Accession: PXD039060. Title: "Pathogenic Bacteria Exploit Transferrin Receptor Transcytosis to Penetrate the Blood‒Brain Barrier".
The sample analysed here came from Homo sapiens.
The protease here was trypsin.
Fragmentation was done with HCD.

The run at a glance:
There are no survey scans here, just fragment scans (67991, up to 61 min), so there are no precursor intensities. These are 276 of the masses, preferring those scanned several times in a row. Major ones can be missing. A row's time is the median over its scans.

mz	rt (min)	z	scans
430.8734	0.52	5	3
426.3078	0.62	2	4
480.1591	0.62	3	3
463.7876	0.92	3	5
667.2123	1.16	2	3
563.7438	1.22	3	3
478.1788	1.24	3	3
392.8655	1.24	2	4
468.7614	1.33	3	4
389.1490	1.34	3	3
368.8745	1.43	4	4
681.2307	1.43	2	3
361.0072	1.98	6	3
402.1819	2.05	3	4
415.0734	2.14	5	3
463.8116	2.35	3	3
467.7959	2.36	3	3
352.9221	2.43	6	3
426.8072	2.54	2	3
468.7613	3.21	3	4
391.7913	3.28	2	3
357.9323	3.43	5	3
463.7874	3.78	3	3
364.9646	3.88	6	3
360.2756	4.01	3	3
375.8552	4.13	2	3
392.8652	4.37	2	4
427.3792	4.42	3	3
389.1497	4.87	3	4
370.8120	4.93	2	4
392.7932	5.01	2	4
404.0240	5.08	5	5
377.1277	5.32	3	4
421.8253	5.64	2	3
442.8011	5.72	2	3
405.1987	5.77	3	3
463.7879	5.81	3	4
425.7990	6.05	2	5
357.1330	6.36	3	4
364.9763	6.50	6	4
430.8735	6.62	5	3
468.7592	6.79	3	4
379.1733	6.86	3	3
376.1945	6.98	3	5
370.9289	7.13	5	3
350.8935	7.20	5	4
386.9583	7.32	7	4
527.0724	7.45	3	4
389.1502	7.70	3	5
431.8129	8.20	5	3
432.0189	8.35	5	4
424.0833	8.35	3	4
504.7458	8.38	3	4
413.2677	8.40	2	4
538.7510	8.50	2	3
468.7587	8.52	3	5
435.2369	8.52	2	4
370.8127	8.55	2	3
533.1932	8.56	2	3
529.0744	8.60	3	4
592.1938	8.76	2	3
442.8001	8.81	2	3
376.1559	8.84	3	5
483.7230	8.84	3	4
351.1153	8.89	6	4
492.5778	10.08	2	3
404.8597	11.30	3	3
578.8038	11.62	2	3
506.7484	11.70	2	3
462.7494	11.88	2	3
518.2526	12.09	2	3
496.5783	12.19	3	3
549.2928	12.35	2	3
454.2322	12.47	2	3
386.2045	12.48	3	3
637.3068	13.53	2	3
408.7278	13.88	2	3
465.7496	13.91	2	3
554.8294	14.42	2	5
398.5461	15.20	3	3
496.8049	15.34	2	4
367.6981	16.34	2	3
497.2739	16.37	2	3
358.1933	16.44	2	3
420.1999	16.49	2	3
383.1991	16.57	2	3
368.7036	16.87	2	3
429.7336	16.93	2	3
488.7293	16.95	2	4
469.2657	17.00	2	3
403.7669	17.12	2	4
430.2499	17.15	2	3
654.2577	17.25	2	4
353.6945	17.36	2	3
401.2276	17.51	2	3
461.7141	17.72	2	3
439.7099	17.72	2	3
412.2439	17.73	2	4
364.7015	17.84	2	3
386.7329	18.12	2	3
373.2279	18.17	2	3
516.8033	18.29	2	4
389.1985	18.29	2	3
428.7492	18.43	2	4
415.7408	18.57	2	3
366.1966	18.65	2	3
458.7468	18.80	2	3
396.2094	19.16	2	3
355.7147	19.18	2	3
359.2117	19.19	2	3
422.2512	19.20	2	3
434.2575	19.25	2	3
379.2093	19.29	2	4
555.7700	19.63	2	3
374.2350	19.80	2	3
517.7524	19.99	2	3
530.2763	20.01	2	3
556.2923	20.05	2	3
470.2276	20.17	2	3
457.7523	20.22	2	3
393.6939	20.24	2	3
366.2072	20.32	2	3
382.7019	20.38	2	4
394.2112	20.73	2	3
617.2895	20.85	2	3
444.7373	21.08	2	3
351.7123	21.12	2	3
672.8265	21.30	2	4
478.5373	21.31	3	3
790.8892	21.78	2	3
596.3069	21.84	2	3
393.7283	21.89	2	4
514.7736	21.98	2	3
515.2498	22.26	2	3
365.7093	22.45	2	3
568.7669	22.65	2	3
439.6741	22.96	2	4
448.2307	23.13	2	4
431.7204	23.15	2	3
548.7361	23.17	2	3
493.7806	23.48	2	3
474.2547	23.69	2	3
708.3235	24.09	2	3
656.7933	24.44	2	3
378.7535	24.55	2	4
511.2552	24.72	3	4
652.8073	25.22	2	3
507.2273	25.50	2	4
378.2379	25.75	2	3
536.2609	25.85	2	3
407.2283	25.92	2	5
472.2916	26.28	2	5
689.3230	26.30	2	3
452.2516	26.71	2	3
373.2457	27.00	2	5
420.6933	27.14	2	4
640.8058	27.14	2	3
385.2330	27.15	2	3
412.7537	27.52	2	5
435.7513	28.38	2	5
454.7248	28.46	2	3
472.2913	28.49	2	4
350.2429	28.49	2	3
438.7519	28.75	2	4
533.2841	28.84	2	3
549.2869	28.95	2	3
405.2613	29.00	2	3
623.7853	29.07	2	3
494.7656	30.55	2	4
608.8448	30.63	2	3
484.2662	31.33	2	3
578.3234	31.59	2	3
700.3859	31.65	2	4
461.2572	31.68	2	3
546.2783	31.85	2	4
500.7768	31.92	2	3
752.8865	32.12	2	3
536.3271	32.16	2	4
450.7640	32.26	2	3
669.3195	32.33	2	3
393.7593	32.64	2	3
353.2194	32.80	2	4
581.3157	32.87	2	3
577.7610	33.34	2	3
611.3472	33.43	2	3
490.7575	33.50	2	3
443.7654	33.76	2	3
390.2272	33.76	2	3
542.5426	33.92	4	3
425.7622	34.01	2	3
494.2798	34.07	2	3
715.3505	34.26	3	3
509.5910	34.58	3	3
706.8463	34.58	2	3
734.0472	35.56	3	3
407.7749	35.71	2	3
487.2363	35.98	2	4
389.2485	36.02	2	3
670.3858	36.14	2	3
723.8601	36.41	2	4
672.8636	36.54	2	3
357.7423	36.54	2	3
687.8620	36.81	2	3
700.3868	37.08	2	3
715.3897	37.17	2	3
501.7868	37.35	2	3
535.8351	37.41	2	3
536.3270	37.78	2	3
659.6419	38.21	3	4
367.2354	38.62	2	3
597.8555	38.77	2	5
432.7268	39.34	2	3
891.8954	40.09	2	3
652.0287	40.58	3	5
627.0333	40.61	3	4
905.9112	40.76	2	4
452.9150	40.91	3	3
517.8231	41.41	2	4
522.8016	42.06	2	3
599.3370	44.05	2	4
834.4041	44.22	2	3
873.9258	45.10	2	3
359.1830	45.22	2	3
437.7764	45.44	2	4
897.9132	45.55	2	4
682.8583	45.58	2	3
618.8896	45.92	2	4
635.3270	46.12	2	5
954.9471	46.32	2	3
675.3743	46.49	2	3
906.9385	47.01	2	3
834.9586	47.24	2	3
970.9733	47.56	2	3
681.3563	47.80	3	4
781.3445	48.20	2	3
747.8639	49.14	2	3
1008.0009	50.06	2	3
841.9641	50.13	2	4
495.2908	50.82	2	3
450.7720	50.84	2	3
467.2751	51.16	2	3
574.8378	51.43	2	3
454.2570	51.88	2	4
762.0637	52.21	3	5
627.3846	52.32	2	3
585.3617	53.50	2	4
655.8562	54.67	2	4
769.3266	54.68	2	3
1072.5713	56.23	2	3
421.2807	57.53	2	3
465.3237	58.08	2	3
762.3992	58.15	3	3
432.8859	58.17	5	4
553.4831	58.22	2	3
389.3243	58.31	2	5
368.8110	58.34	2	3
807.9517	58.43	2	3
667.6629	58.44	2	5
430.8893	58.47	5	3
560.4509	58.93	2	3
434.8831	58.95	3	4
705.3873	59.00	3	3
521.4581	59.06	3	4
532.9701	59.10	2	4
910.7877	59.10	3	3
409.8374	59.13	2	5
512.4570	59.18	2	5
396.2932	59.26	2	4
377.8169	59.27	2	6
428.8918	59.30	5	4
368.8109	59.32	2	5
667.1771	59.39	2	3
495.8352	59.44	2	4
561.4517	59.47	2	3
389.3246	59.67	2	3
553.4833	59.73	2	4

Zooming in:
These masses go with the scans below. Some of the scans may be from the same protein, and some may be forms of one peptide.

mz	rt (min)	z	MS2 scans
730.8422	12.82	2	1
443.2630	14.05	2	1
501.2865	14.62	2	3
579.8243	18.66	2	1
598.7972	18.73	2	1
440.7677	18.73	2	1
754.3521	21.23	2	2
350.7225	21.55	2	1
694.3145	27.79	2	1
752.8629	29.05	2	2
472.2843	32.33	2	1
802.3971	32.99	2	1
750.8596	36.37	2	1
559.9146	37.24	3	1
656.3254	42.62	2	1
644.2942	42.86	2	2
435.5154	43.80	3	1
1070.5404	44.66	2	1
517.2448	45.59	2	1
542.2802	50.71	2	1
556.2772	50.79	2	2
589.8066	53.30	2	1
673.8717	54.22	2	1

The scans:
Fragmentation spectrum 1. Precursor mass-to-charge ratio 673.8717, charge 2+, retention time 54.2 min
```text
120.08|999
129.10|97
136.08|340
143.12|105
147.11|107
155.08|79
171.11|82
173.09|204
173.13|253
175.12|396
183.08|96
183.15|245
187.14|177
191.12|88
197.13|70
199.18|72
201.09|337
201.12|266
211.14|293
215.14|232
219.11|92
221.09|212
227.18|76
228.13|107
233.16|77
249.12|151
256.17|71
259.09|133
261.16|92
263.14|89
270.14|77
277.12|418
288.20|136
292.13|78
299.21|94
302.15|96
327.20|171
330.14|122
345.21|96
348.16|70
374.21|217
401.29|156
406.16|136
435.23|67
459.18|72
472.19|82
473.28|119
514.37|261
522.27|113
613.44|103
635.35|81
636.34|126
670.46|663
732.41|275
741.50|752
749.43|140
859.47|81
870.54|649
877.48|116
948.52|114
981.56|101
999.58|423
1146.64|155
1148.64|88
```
Peptide call: EAFEEAGVLLLR (99%)
From: Acyl-coenzyme A diphosphatase NUDT19 (NUDT19, A8MXV4)
Peaks accounted for:
y1: 175.12
y2: 288.20
y3: 401.29
y4: 514.37
y5: 613.44
y6: 670.46
y7: 741.50
y8: 870.54
y9: 999.58
y10: 1146.64
b2: 201.09
b3: 348.16
y9-H2O: 981.56
b2-H2O: 183.08
b3-H2O: 330.14
b4-H2O: 459.18
a2: 173.09
int. AF-CO: 191.12
int. LL-CO: 199.18
int. AF: 219.11
int. LL: 227.18
int. AGV: 228.13
int. FE-CO: 249.12
int. EE: 259.09
int. FE: 277.12
int. FEE: 406.16
Imm-F: 120.08

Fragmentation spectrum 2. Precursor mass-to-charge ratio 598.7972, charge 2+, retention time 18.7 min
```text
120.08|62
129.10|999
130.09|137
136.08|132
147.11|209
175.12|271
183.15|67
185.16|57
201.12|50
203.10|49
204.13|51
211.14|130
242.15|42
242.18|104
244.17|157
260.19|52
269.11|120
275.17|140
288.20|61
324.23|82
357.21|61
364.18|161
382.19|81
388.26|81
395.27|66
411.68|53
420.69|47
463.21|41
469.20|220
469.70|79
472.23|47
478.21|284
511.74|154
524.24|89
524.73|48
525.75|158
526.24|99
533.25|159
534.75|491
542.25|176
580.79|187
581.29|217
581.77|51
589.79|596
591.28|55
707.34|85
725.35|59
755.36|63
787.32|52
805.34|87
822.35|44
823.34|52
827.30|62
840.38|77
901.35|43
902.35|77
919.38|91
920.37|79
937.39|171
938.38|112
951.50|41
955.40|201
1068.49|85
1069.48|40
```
Peptide call: LKDDEVAQLK with a calcium ion in place of two protons (+37.947 Da) (unlocalised) (90%)
From: L-lactate dehydrogenase B chain (LDHB, P07195)
Peaks accounted for:
y1: 147.11
y2: 260.19
y3: 388.26
y6: 725.35
y7: 840.38
y7++: 420.69
y8: 955.40
y8++: 478.21
y9++: 542.25
b2: 242.18
b3: 357.21
b4: 472.23
b8: 937.39
b8++: 469.20
b9++: 525.75
y1-H2O: 129.10
y1-NH3: 130.09
y6-H2O: 707.34
y7-NH3: 823.34
y7-H2O++: 411.68
y8-NH3: 938.38
y8-NH3++: 469.70
y9-H2O++: 533.25
b8-H2O: 919.38
b8-NH3: 920.37
precursor-H2O++: 589.79
int. QL: 242.15

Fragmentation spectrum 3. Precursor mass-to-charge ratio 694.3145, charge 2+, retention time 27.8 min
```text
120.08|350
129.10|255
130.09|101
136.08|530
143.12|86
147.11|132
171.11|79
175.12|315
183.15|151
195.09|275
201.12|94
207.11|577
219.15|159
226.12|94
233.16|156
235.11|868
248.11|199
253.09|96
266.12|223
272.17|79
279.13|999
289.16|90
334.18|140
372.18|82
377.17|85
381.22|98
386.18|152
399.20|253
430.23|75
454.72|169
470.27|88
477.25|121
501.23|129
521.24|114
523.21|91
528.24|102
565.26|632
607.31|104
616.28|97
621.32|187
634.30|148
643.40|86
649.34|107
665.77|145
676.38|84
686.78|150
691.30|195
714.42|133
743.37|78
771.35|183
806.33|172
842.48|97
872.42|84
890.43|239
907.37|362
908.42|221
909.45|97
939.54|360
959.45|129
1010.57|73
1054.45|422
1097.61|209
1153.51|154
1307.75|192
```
Peptide call: YAVFTDYEHDK (99%)
From: Polyribonucleotide nucleotidyltransferase 1, mitochondrial (PNPT1, Q8TCS8)
Peaks accounted for:
y1: 147.11
y3: 399.20
y4: 528.24
y5: 691.30
y6: 806.33
y7: 907.37
y8: 1054.45
y9: 1153.51
b2: 235.11
b3: 334.18
y1-H2O: 129.10
y1-NH3: 130.09
a2: 207.11
Imm-F: 120.08
Imm-Y: 136.08

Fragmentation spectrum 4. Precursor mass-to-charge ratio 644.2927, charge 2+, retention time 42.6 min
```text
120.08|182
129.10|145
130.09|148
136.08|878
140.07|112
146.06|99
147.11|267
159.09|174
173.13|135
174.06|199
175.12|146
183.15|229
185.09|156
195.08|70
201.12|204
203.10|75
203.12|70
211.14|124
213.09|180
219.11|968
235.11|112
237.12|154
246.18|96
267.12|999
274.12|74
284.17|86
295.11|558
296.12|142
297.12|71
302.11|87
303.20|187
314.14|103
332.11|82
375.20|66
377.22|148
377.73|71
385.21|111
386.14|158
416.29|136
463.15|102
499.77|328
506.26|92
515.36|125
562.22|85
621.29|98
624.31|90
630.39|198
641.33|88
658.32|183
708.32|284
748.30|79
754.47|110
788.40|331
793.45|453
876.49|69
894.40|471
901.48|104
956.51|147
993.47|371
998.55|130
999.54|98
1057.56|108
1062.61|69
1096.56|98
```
Peptide call: YMVWSDEMVK (99%)
From: GDP-fucose protein O-fucosyltransferase 1 (POFUT1, Q9H488)
Peaks accounted for:
y1: 147.11
y2: 246.18
y3: 377.22
y4: 506.26
y5: 621.29
y6: 708.32
y7: 894.40
y8: 993.47
b2: 295.11
y1-H2O: 129.10
y1-NH3: 130.09
a2: 267.12
int. SDE: 332.11
int. SDEM: 463.15
Imm-Y: 136.08
Imm-W: 159.09

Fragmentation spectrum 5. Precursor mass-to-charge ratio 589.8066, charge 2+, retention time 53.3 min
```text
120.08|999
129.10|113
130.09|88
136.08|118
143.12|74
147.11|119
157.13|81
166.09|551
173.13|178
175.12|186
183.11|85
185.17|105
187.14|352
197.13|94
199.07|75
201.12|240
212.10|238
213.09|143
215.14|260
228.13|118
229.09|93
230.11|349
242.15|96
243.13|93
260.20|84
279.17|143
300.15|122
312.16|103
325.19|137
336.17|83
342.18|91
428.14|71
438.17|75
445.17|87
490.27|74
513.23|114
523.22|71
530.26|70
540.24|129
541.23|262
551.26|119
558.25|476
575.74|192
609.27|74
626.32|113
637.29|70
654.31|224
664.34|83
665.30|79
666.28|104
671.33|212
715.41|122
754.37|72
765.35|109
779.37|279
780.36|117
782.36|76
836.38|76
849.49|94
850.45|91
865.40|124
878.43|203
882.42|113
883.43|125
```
Peptide call: LSENNIQTIF (99%)
From: Integrin beta-1 (ITGB1, P05556)
Peaks accounted for:
y1: 166.09
y2: 279.17
b2: 201.12
b5: 558.25
b6: 671.33
y4-H2O: 490.27
b2-H2O: 183.11
b3-H2O: 312.16
b5-H2O: 540.24
b5-NH3: 541.23
b6-NH3: 654.31
b7-NH3: 782.36
b8-H2O: 882.42
a2: 173.13
a5: 530.26
int. TI-CO: 187.14
int. TI-H2O: 197.13
int. QT-H2O: 212.10
int. TI: 215.14
int. NI: 228.13
int. NN: 229.09
int. QT: 230.11
int. IQ: 242.15
int. NNI: 342.18
int. SENN: 445.17
Imm-F: 120.08
b8-H2O isotope: 883.43

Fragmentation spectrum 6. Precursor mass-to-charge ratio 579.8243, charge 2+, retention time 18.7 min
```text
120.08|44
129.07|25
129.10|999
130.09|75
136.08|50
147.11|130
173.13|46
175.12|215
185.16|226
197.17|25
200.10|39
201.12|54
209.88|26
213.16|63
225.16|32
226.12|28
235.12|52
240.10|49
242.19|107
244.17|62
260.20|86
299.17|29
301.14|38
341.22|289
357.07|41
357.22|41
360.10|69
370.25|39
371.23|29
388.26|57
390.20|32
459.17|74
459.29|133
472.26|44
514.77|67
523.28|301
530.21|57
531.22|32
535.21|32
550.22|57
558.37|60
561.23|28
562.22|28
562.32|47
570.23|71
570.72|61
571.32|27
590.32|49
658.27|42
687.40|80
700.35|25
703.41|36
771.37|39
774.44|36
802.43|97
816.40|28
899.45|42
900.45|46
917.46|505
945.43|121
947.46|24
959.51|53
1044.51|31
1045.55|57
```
Against scan 2, this peptide measures about 37.95 Da lighter. Shared peaks include that scan's b2, b3, y1, y2 and y3. Shifted by that mass, divided by the ion's charge: that scan's b8 to 899.45, y6 to 687.40, y7 to 802.43, y8 to 917.46, y9++ to 523.28.
Peptide call: LKDDEVAQLK (99%)
From: L-lactate dehydrogenase B chain (LDHB, P07195)
Peaks accounted for:
y1: 147.11
y2: 260.20
y3: 388.26
y4: 459.29
y6: 687.40
y7: 802.43
y8: 917.46
y9: 1045.55
y9++: 523.28
b2: 242.19
b3: 357.22
b5++: 301.14
b6: 700.35
b8: 899.45
y1-H2O: 129.10
y1-NH3: 130.09
y3-H2O: 370.25
y3-NH3: 371.23
y9-NH3++: 514.77
b2-NH3: 225.16
int. VAQ: 299.17
int. DDE: 360.10
int. DDEV: 459.17
b8 isotope: 900.45

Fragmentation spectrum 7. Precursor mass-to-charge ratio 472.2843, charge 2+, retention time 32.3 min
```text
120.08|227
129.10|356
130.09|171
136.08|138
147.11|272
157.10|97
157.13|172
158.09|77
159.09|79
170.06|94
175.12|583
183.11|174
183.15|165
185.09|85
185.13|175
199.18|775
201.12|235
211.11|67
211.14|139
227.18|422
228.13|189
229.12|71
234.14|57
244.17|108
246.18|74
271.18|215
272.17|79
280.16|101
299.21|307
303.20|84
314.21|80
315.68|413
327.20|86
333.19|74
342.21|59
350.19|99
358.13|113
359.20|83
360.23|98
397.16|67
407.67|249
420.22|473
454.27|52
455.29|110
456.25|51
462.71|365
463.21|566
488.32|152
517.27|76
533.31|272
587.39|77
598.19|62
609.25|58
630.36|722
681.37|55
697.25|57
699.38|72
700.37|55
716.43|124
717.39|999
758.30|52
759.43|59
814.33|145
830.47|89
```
Peptide call: LLSPLSSAR (99%)
From: Isoform 2 of Ribonucleoprotein PTB-binding 1 (RAVER1, Q8IY67-2)
Peaks accounted for:
y1: 175.12
y3: 333.19
y4: 420.22
y5: 533.31
y6: 630.36
y6++: 315.68
y7: 717.39
y7++: 359.20
y8: 830.47
b2: 227.18
b3: 314.21
y1-NH3: 158.09
y7-H2O: 699.38
y7-NH3: 700.37
y7-H2O++: 350.19
a2: 199.18
int. SP-CO: 157.10
int. LS-H2O: 183.11
int. PL-CO: 183.15
int. SP: 185.09
int. LS: 201.12
int. PL: 211.14
int. PLSSA: 456.25

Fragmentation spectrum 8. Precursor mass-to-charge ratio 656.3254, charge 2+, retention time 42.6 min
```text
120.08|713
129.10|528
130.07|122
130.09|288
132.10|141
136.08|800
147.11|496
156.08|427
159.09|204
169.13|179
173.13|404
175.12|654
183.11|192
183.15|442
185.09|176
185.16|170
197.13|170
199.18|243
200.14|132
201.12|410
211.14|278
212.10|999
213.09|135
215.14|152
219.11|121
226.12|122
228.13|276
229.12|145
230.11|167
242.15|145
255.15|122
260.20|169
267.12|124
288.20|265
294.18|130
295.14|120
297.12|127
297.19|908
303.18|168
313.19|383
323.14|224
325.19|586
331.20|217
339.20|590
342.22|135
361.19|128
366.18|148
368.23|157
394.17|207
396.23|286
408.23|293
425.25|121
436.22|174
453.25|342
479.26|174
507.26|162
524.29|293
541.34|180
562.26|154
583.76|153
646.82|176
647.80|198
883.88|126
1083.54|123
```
Peptide call: VPSGFYVGSYVH (40%)
From: Elongation factor Ts, mitochondrial (TSFM, P43897), if the peptide is right
Peaks accounted for:
y1: 156.08
y2: 255.15
y5: 562.26
b2: 197.13
a2: 169.13
precursor-NH3++: 647.80
Imm-F: 120.08
Imm-Y: 136.08

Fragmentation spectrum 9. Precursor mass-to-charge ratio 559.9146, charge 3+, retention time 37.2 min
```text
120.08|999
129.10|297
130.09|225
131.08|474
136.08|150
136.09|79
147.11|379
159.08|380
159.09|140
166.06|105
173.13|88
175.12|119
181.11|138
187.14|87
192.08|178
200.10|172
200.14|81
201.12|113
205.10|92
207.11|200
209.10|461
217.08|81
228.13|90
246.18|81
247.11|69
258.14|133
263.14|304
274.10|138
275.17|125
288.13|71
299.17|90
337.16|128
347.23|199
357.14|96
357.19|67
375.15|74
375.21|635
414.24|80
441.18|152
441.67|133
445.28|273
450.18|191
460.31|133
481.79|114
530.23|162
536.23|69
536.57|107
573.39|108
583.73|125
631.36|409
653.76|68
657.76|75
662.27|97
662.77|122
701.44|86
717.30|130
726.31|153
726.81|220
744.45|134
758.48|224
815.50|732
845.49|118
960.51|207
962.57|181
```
Peptide call: AHQVVEDGYEFFAK and a calcium ion in place of two protons (+37.947 Da), position not fixed by the fragments (40%)
From: Serine/threonine-protein phosphatase PP1-alpha catalytic subunit (PPP1CA, P62136) (or a close relative), if the peptide is right
Peaks accounted for:
y1: 147.11
y7++: 450.18
y13+++: 536.23
b2: 209.10
b3: 337.16
b10++: 583.73
y1-H2O: 129.10
y1-NH3: 130.09
y2-H2O: 200.14
y2-NH3: 201.12
y7-H2O++: 441.18
y7-NH3++: 441.67
y11-H2O++: 662.27
y11-NH3++: 662.77
y12-H2O++: 726.31
y12-NH3++: 726.81
a2: 181.11
Imm-F: 120.08
Imm-Y: 136.08
y13+++ isotope: 536.57

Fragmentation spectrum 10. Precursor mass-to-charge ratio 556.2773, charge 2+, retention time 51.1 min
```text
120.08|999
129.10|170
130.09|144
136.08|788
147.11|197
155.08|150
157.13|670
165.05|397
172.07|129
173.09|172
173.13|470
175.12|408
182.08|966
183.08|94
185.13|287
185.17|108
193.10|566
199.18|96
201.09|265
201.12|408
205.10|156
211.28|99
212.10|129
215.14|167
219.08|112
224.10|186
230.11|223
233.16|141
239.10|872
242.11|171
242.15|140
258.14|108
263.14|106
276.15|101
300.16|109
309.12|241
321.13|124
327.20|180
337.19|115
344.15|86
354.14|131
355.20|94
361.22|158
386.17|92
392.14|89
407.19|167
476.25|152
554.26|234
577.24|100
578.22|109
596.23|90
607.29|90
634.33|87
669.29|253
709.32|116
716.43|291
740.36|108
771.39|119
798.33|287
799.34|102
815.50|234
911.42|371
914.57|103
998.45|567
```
Peptide call: ISLEDFMEK (90%)
From: GDP-fucose protein O-fucosyltransferase 1 (POFUT1, Q9H488)
Peaks accounted for:
y1: 147.11
y2: 276.15
y3: 407.19
y4: 554.26
y5: 669.29
y6: 798.33
y7: 911.42
y8: 998.45
b2: 201.12
y1-H2O: 129.10
y1-NH3: 130.09
y2-H2O: 258.14
a2: 173.13
int. EDF: 392.14
Imm-F: 120.08

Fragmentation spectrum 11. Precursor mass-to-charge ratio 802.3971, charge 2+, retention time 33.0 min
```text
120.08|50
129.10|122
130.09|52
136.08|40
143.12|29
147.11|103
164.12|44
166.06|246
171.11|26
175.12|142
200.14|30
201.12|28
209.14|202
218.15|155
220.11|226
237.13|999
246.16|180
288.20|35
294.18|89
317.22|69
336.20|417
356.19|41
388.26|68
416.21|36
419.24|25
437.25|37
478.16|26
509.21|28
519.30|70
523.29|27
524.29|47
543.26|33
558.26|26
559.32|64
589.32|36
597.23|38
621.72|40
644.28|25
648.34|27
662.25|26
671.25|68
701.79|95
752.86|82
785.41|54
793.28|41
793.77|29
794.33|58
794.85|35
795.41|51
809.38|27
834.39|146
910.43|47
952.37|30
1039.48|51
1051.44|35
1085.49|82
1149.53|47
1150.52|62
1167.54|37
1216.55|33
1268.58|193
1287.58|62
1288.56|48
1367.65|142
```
Peptide call: VHVTQEDFEMAVAK (99%)
From: 26S proteasome regulatory subunit 8 (PSMC5, P62195)
Peaks accounted for:
y1: 147.11
y2: 218.15
y3: 317.22
y4: 388.26
y5: 519.30
y6: 648.34
y7: 795.41
y8: 910.43
y9: 1039.48
y10: 1167.54
y11: 1268.58
y12: 1367.65
y13++: 752.86
b2: 237.13
b3: 336.20
b4: 437.25
b7: 809.38
b9: 1085.49
b11: 1287.58
b11++: 644.28
y1-H2O: 129.10
y1-NH3: 130.09
y2-H2O: 200.14
y2-NH3: 201.12
y10-H2O: 1149.53
y10-NH3: 1150.52
b4-H2O: 419.24
a2: 209.14
int. AV-CO: 143.12
int. AV: 171.11
Imm-F: 120.08

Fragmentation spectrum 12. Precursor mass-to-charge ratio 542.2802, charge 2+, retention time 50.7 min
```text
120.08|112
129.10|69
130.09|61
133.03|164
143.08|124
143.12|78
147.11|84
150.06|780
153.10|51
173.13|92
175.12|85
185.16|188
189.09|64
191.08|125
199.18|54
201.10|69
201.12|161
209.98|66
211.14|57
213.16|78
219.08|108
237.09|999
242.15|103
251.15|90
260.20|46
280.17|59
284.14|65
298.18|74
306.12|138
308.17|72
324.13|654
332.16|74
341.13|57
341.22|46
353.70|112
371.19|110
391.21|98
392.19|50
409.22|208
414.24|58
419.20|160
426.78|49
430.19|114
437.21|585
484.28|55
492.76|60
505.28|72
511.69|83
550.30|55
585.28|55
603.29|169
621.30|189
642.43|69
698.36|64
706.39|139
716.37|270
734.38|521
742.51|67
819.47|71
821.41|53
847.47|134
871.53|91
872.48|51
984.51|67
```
Peptide call: EGHLPSILSM (99%)
From: Large neutral amino acids transporter small subunit 1 (SLC7A5, Q01650)
Peaks accounted for:
y1: 150.06
y2: 237.09
b3: 324.13
b4: 437.21
b6: 621.30
b7: 734.38
b8: 847.47
y2-H2O: 219.08
y3-H2O: 332.16
b3-H2O: 306.12
b4-H2O: 419.20
b6-H2O: 603.29
b7-H2O: 716.37
a4: 409.22
a7: 706.39
a8: 819.47
int. SI-CO: 173.13
int. SI: 201.12
int. LP: 211.14
int. HL: 251.15
int. LPS-H2O: 280.17
int. LPS: 298.18
int. GHL: 308.17

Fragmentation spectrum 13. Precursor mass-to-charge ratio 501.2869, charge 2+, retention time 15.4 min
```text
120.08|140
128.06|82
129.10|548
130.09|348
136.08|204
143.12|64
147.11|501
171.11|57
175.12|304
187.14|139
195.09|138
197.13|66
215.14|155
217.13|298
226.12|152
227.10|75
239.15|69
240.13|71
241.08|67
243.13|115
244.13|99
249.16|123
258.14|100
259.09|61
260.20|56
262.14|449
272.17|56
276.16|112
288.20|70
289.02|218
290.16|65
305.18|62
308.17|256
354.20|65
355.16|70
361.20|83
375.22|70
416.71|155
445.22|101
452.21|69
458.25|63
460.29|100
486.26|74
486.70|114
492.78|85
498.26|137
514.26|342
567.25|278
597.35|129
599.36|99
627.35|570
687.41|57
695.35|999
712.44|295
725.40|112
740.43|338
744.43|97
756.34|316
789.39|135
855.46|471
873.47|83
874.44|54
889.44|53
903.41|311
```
Peptide call: VREELIDK (65%)
Peaks accounted for:
y1: 147.11
y2: 262.14
y3: 375.22
b4: 514.26
b5: 627.35
b6: 740.43
b7: 855.46
y1-H2O: 129.10
y1-NH3: 130.09
y2-H2O: 244.13
b2-NH3: 239.15
a6: 712.44

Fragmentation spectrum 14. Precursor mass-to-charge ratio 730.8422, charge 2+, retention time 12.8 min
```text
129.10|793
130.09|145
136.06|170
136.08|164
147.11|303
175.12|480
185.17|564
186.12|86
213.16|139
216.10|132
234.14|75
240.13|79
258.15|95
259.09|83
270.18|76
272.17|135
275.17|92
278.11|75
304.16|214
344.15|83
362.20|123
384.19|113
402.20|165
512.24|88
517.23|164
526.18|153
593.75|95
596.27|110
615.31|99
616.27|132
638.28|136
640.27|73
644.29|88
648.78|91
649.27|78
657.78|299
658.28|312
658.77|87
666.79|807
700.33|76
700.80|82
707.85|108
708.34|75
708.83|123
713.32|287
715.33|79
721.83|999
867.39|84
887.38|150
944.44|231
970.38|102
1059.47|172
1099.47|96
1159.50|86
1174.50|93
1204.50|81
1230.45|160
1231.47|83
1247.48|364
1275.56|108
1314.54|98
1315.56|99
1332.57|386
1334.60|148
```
Peptide call: no confident match

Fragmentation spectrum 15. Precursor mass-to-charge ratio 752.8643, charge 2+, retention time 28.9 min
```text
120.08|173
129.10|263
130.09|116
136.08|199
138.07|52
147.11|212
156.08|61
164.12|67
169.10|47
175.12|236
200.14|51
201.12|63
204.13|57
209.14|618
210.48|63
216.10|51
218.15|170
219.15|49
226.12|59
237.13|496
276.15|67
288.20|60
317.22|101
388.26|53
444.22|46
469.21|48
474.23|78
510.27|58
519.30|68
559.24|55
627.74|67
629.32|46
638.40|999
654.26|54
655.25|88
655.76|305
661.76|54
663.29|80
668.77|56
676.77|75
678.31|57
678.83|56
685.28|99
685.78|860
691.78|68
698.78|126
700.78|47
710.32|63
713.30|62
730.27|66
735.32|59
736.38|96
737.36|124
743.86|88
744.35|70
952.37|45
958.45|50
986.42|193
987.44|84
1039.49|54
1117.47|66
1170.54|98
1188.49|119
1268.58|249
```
Against scan 11, the neutral mass is about 99.07 Da lighter. The peaks in common include that scan's y1, y2, y3, y4, y5, y9 and y11. Moved by the same mass: that scan's b3 to 237.13 (b2 here), b7 to 710.32 (b6 here), b9 to 986.42 (b8 here), b11 to 1188.49 (b10 here).
Peptide call: HVTQEDFEMAVAK (99%)
From: 26S proteasome regulatory subunit 8 (PSMC5, P62195)
Peaks accounted for:
y1: 147.11
y2: 218.15
y3: 317.22
y4: 388.26
y5: 519.30
y9: 1039.49
y11: 1268.58
b2: 237.13
b6: 710.32
b8: 986.42
b9: 1117.47
b9++: 559.24
b10: 1188.49
y1-H2O: 129.10
y1-NH3: 130.09
y2-H2O: 200.14
y2-NH3: 201.12
a2: 209.14
precursor-H2O++: 743.86
precursor-NH3++: 744.35
Imm-F: 120.08
y2 isotope: 219.15

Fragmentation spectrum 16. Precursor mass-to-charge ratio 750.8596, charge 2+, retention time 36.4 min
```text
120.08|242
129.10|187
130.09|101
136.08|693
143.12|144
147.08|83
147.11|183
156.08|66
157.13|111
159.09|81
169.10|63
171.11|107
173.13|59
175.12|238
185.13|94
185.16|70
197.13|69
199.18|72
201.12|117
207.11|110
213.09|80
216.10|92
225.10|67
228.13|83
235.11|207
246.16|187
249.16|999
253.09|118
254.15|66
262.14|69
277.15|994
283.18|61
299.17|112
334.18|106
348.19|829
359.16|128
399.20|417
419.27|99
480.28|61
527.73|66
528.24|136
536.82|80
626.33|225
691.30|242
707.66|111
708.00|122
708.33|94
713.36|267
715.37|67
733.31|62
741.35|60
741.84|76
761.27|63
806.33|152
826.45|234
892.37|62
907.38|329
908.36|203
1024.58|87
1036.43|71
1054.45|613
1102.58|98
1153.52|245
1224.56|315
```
Against scan 3, the neutral mass is about 113.09 Da heavier. The peaks in common include scan 3's y1, y3, y4, y5, y6, y7, y8 and y9. Shifted by that mass: that scan's b2 to 348.19 (b3 here).
Peptide call: LYAVFTDYEHDK (99%)
From: Polyribonucleotide nucleotidyltransferase 1, mitochondrial (PNPT1, Q8TCS8)
Peaks accounted for:
y1: 147.11
y2: 262.14
y3: 399.20
y4: 528.24
y5: 691.30
y6: 806.33
y7: 907.38
y8: 1054.45
y8++: 527.73
y9: 1153.52
y10: 1224.56
b2: 277.15
b3: 348.19
y1-H2O: 129.10
y1-NH3: 130.09
y8-H2O: 1036.43
a2: 249.16
precursor-H2O++: 741.84
int. AV-CO: 143.12
int. AV: 171.11
int. YA-CO: 207.11
int. HD-CO: 225.10
int. YA: 235.11
int. HD: 253.09
int. YAV: 334.18
Imm-F: 120.08
Imm-Y: 136.08

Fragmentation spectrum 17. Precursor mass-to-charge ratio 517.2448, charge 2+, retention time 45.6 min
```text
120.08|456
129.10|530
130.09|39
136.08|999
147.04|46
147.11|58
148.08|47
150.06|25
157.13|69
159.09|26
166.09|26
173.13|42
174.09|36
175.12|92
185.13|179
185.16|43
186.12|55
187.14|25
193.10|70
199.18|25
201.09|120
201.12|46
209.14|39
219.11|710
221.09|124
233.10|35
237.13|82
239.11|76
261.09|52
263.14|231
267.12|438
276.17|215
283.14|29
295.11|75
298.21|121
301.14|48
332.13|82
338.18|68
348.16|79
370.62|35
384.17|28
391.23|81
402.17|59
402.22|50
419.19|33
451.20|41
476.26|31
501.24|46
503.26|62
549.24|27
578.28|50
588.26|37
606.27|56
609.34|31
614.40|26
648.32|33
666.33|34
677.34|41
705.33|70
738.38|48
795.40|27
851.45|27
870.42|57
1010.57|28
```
Peptide call: YGFYTHVF (90%)
From: Prothrombin (F2, P00735, Bos taurus), a common contaminant
Peaks accounted for:
y1: 166.09
y3: 402.22
y4: 503.26
y5: 666.33
y7: 870.42
b2: 221.09
y1-H2O: 148.08
y5-H2O: 648.32
a2: 193.10
int. THV: 338.18
int. YTH-H2O: 384.17
int. YTH: 402.17
int. YTHV: 501.24
int. FYTH: 549.24
Imm-F: 120.08
Imm-Y: 136.08

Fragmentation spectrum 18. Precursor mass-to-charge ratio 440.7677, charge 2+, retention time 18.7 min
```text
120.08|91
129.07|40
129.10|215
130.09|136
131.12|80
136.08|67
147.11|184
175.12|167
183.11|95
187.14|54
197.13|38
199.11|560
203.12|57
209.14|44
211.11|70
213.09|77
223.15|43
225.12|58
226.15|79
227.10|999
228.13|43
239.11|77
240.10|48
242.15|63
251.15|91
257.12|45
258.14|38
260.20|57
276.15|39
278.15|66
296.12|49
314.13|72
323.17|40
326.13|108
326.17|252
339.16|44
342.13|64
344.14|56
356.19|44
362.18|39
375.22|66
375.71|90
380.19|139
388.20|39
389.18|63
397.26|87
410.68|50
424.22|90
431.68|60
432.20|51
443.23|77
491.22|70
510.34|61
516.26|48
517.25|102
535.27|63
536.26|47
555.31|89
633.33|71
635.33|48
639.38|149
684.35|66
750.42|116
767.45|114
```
Peptide call: LQEHLIK (75%); else LQHLLEK (20%)
The evidence is split between these peptides.
From: Piezo-type mechanosensitive ion channel component 2 (PIEZO2, Q9H5I5), if the peptide is right
Fragments explained for the first candidate:
y1: 147.11
y2: 260.20
y4: 510.34
y5: 639.38
y6: 767.45
b2: 242.15
y1-H2O: 129.10
y1-NH3: 130.09
y6-NH3: 750.42
y6-H2O++: 375.22
y6-NH3++: 375.71
b2-NH3: 225.12
b4-NH3: 491.22

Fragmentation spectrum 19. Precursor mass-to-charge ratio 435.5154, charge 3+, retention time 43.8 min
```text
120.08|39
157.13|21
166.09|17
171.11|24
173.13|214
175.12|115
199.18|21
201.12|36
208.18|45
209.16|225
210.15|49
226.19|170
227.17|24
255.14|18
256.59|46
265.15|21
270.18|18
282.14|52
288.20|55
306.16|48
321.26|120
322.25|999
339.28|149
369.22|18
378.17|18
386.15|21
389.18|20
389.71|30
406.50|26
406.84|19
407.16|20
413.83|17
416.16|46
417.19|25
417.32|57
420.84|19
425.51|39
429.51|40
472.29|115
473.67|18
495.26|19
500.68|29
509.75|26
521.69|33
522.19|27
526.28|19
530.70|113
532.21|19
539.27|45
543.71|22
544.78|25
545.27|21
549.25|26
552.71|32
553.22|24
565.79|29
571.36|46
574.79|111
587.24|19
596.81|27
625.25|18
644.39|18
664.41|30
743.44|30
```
Peptide call: SLGTDLMNEMR with a calcium ion in place of two protons (+37.947 Da); the site is not settled (70%)
From: Integrin beta-1 (ITGB1, P05556), if the peptide is right
Peaks accounted for:
y1: 175.12
y2: 306.16
y4: 549.25
y7++: 473.67
y9++: 552.71
b2: 201.12
b6: 625.25
y3-H2O: 417.19
y4-NH3: 532.21
y9-H2O++: 543.71
a2: 173.13
precursor-H2O+++: 429.51

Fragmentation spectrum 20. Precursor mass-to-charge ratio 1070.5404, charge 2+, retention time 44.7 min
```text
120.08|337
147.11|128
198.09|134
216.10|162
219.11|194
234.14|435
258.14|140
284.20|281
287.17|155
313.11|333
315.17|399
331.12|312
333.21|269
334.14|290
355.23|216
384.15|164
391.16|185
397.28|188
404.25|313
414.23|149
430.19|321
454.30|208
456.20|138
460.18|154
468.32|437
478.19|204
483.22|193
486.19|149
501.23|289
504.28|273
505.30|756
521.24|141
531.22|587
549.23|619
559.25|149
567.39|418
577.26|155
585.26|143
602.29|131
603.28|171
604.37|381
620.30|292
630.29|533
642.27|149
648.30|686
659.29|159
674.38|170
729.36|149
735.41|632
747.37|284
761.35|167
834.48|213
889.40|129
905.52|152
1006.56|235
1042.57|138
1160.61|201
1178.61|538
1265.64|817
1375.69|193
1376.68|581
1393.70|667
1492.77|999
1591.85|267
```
Peptide call: FADGSAVVQSGDTAVMVTAVSK (99%)
From: Polyribonucleotide nucleotidyltransferase 1, mitochondrial (PNPT1, Q8TCS8)
Peaks accounted for:
y1: 147.11
y2: 234.14
y3: 333.21
y4: 404.25
y5: 505.30
y6: 604.37
y7: 735.41
y8: 834.48
y9: 905.52
y10: 1006.56
y12: 1178.61
y13: 1265.64
y14: 1393.70
y15: 1492.77
y16: 1591.85
b2: 219.11
b3: 334.14
b4: 391.16
b5: 478.19
b6: 549.23
b7: 648.30
b8: 747.37
y12-H2O: 1160.61
y14-H2O: 1375.69
y14-NH3: 1376.68
b5-H2O: 460.18
b6-H2O: 531.22
b7-H2O: 630.29
b8-H2O: 729.36
a6: 521.24
a7: 620.30
int. QS-H2O: 198.09
int. QS: 216.10
int. SAV: 258.14
int. VQS: 315.17
int. ADGS: 331.12
int. VVQS: 414.23
Imm-F: 120.08

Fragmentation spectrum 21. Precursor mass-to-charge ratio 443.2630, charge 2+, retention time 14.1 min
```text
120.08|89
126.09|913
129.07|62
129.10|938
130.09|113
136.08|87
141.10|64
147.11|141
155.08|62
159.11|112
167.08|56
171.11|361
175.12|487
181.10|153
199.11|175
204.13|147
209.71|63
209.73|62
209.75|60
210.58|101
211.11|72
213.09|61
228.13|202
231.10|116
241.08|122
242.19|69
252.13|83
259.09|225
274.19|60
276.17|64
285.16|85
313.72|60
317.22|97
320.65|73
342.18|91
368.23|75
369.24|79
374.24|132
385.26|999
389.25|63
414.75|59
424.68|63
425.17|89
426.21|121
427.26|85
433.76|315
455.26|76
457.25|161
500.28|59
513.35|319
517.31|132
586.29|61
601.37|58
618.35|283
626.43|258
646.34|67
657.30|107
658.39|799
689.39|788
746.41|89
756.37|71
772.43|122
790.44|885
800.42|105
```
Peptide call: IGGGGVQLGK (99%)
From: Desmocollin-2 (DSC2, Q02487)
Peaks accounted for:
y1: 147.11
y2: 204.13
y3: 317.22
y6: 601.37
y7: 658.39
y9: 772.43
b2: 171.11
b3: 228.13
b4: 285.16
b5: 342.18
y1-H2O: 129.10
y1-NH3: 130.09
y4-H2O: 427.26

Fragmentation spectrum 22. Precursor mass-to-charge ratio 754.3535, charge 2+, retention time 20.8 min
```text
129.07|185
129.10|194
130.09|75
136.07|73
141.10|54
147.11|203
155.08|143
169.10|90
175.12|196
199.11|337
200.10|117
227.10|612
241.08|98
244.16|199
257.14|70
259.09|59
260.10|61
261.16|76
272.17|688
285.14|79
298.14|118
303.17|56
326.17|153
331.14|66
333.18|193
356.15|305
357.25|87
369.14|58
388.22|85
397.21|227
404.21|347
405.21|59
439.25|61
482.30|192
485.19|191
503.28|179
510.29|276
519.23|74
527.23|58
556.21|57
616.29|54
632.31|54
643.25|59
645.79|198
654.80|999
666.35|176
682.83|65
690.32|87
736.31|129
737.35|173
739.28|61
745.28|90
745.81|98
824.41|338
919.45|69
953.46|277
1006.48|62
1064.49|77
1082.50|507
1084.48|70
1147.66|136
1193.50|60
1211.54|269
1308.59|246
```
Peptide call: GAAPEEESAYVAGEK (99%)
From: NSFL1 cofactor p47 (NSFL1C, Q9UNZ2)
Peaks accounted for:
y1: 147.11
y3: 333.18
y4: 404.21
y5: 503.28
y6: 666.35
y8: 824.41
y9: 953.46
y10: 1082.50
y11: 1211.54
y12: 1308.59
y12++: 654.80
y13++: 690.32
b2: 129.07
b3: 200.10
y1-H2O: 129.10
y1-NH3: 130.09
y10-H2O: 1064.49
y12-H2O++: 645.79
int. AP-CO: 141.10
int. AP: 169.10
int. PE-CO: 199.11
int. PE: 227.10
int. APE: 298.14
int. PEE: 356.15
int. AYVA: 405.21
int. PEEE: 485.19
Imm-Y: 136.07

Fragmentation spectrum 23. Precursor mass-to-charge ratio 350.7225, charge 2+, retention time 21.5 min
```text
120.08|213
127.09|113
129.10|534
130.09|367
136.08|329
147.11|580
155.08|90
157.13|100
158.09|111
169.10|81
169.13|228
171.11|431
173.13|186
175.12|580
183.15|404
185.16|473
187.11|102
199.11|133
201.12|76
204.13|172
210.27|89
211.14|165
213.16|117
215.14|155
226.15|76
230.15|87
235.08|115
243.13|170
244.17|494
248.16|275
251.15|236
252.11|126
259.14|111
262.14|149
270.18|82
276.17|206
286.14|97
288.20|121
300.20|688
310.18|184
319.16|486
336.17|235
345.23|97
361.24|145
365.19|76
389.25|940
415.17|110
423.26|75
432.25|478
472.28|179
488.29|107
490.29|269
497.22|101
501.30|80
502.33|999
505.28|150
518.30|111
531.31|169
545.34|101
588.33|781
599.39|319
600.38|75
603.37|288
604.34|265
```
Peptide call: TPKGLGK (75%)
From: Leucine-rich repeat-containing protein 71 (LRRC71, Q8N4P6), if the peptide is right
Peaks accounted for:
y1: 147.11
y2: 204.13
y5: 502.33
y6: 599.39
y6++: 300.20
b2: 199.11
y1-H2O: 129.10
y1-NH3: 130.09
y2-NH3: 187.11
b3-NH3: 310.18
a2: 171.11

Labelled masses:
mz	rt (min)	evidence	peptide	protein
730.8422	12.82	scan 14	unassigned	-
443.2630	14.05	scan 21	IGGGGVQLGK	DSC2
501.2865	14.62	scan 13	VREELIDK (uncertain)	-
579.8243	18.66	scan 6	LKDDEVAQLK	LDHB
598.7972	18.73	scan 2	LKDDEVAQLK + a calcium ion in place of two protons (+37.947 Da) (site open)	LDHB
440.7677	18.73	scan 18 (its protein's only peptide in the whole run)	LQEHLIK (uncertain)	PIEZO2, if the peptide is right (rests on one peptide)
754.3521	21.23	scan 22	GAAPEEESAYVAGEK	NSFL1C
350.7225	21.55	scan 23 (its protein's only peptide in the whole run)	TPKGLGK (uncertain)	LRRC71, if the peptide is right (rests on one peptide)
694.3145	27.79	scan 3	YAVFTDYEHDK	PNPT1
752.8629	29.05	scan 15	HVTQEDFEMAVAK	PSMC5
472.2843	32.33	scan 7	LLSPLSSAR	RAVER1
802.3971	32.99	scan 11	VHVTQEDFEMAVAK	PSMC5
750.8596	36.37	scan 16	LYAVFTDYEHDK	PNPT1
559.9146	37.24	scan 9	AHQVVEDGYEFFAK with a calcium ion in place of two protons (+37.947 Da); the site is not settled (only a guess)	PPP1CA (or a close relative), if the peptide is right
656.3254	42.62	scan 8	VPSGFYVGSYVH (only a guess)	TSFM, if the peptide is right
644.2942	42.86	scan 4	YMVWSDEMVK	POFUT1
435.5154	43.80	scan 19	SLGTDLMNEMR, carrying a calcium ion in place of two protons (+37.947 Da) at an undetermined site (uncertain)	ITGB1, if the peptide is right
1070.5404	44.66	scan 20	FADGSAVVQSGDTAVMVTAVSK	PNPT1
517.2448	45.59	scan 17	YGFYTHVF	F2 of Bos taurus, a contaminant
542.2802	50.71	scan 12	EGHLPSILSM	SLC7A5
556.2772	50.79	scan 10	ISLEDFMEK	POFUT1
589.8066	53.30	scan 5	LSENNIQTIF	ITGB1
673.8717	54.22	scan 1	EAFEEAGVLLLR	NUDT19

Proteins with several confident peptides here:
- Scans 3, 16 and 20: 3 peptides of Polyribonucleotide nucleotidyltransferase 1, mitochondrial (PNPT1, Q8TCS8). These scans cover residues 66-87 and 295-306 of its 783 residues.
- Scans 4 and 10: 2 peptides of GDP-fucose protein O-fucosyltransferase 1 (POFUT1, Q9H488). These scans cover residues 103-111 and 211-220 of its 388 residues.
- Scans 11 and 15: 2 peptides of 26S proteasome regulatory subunit 8 (PSMC5, P62195). These scans cover residues 376-389 of its 406 residues.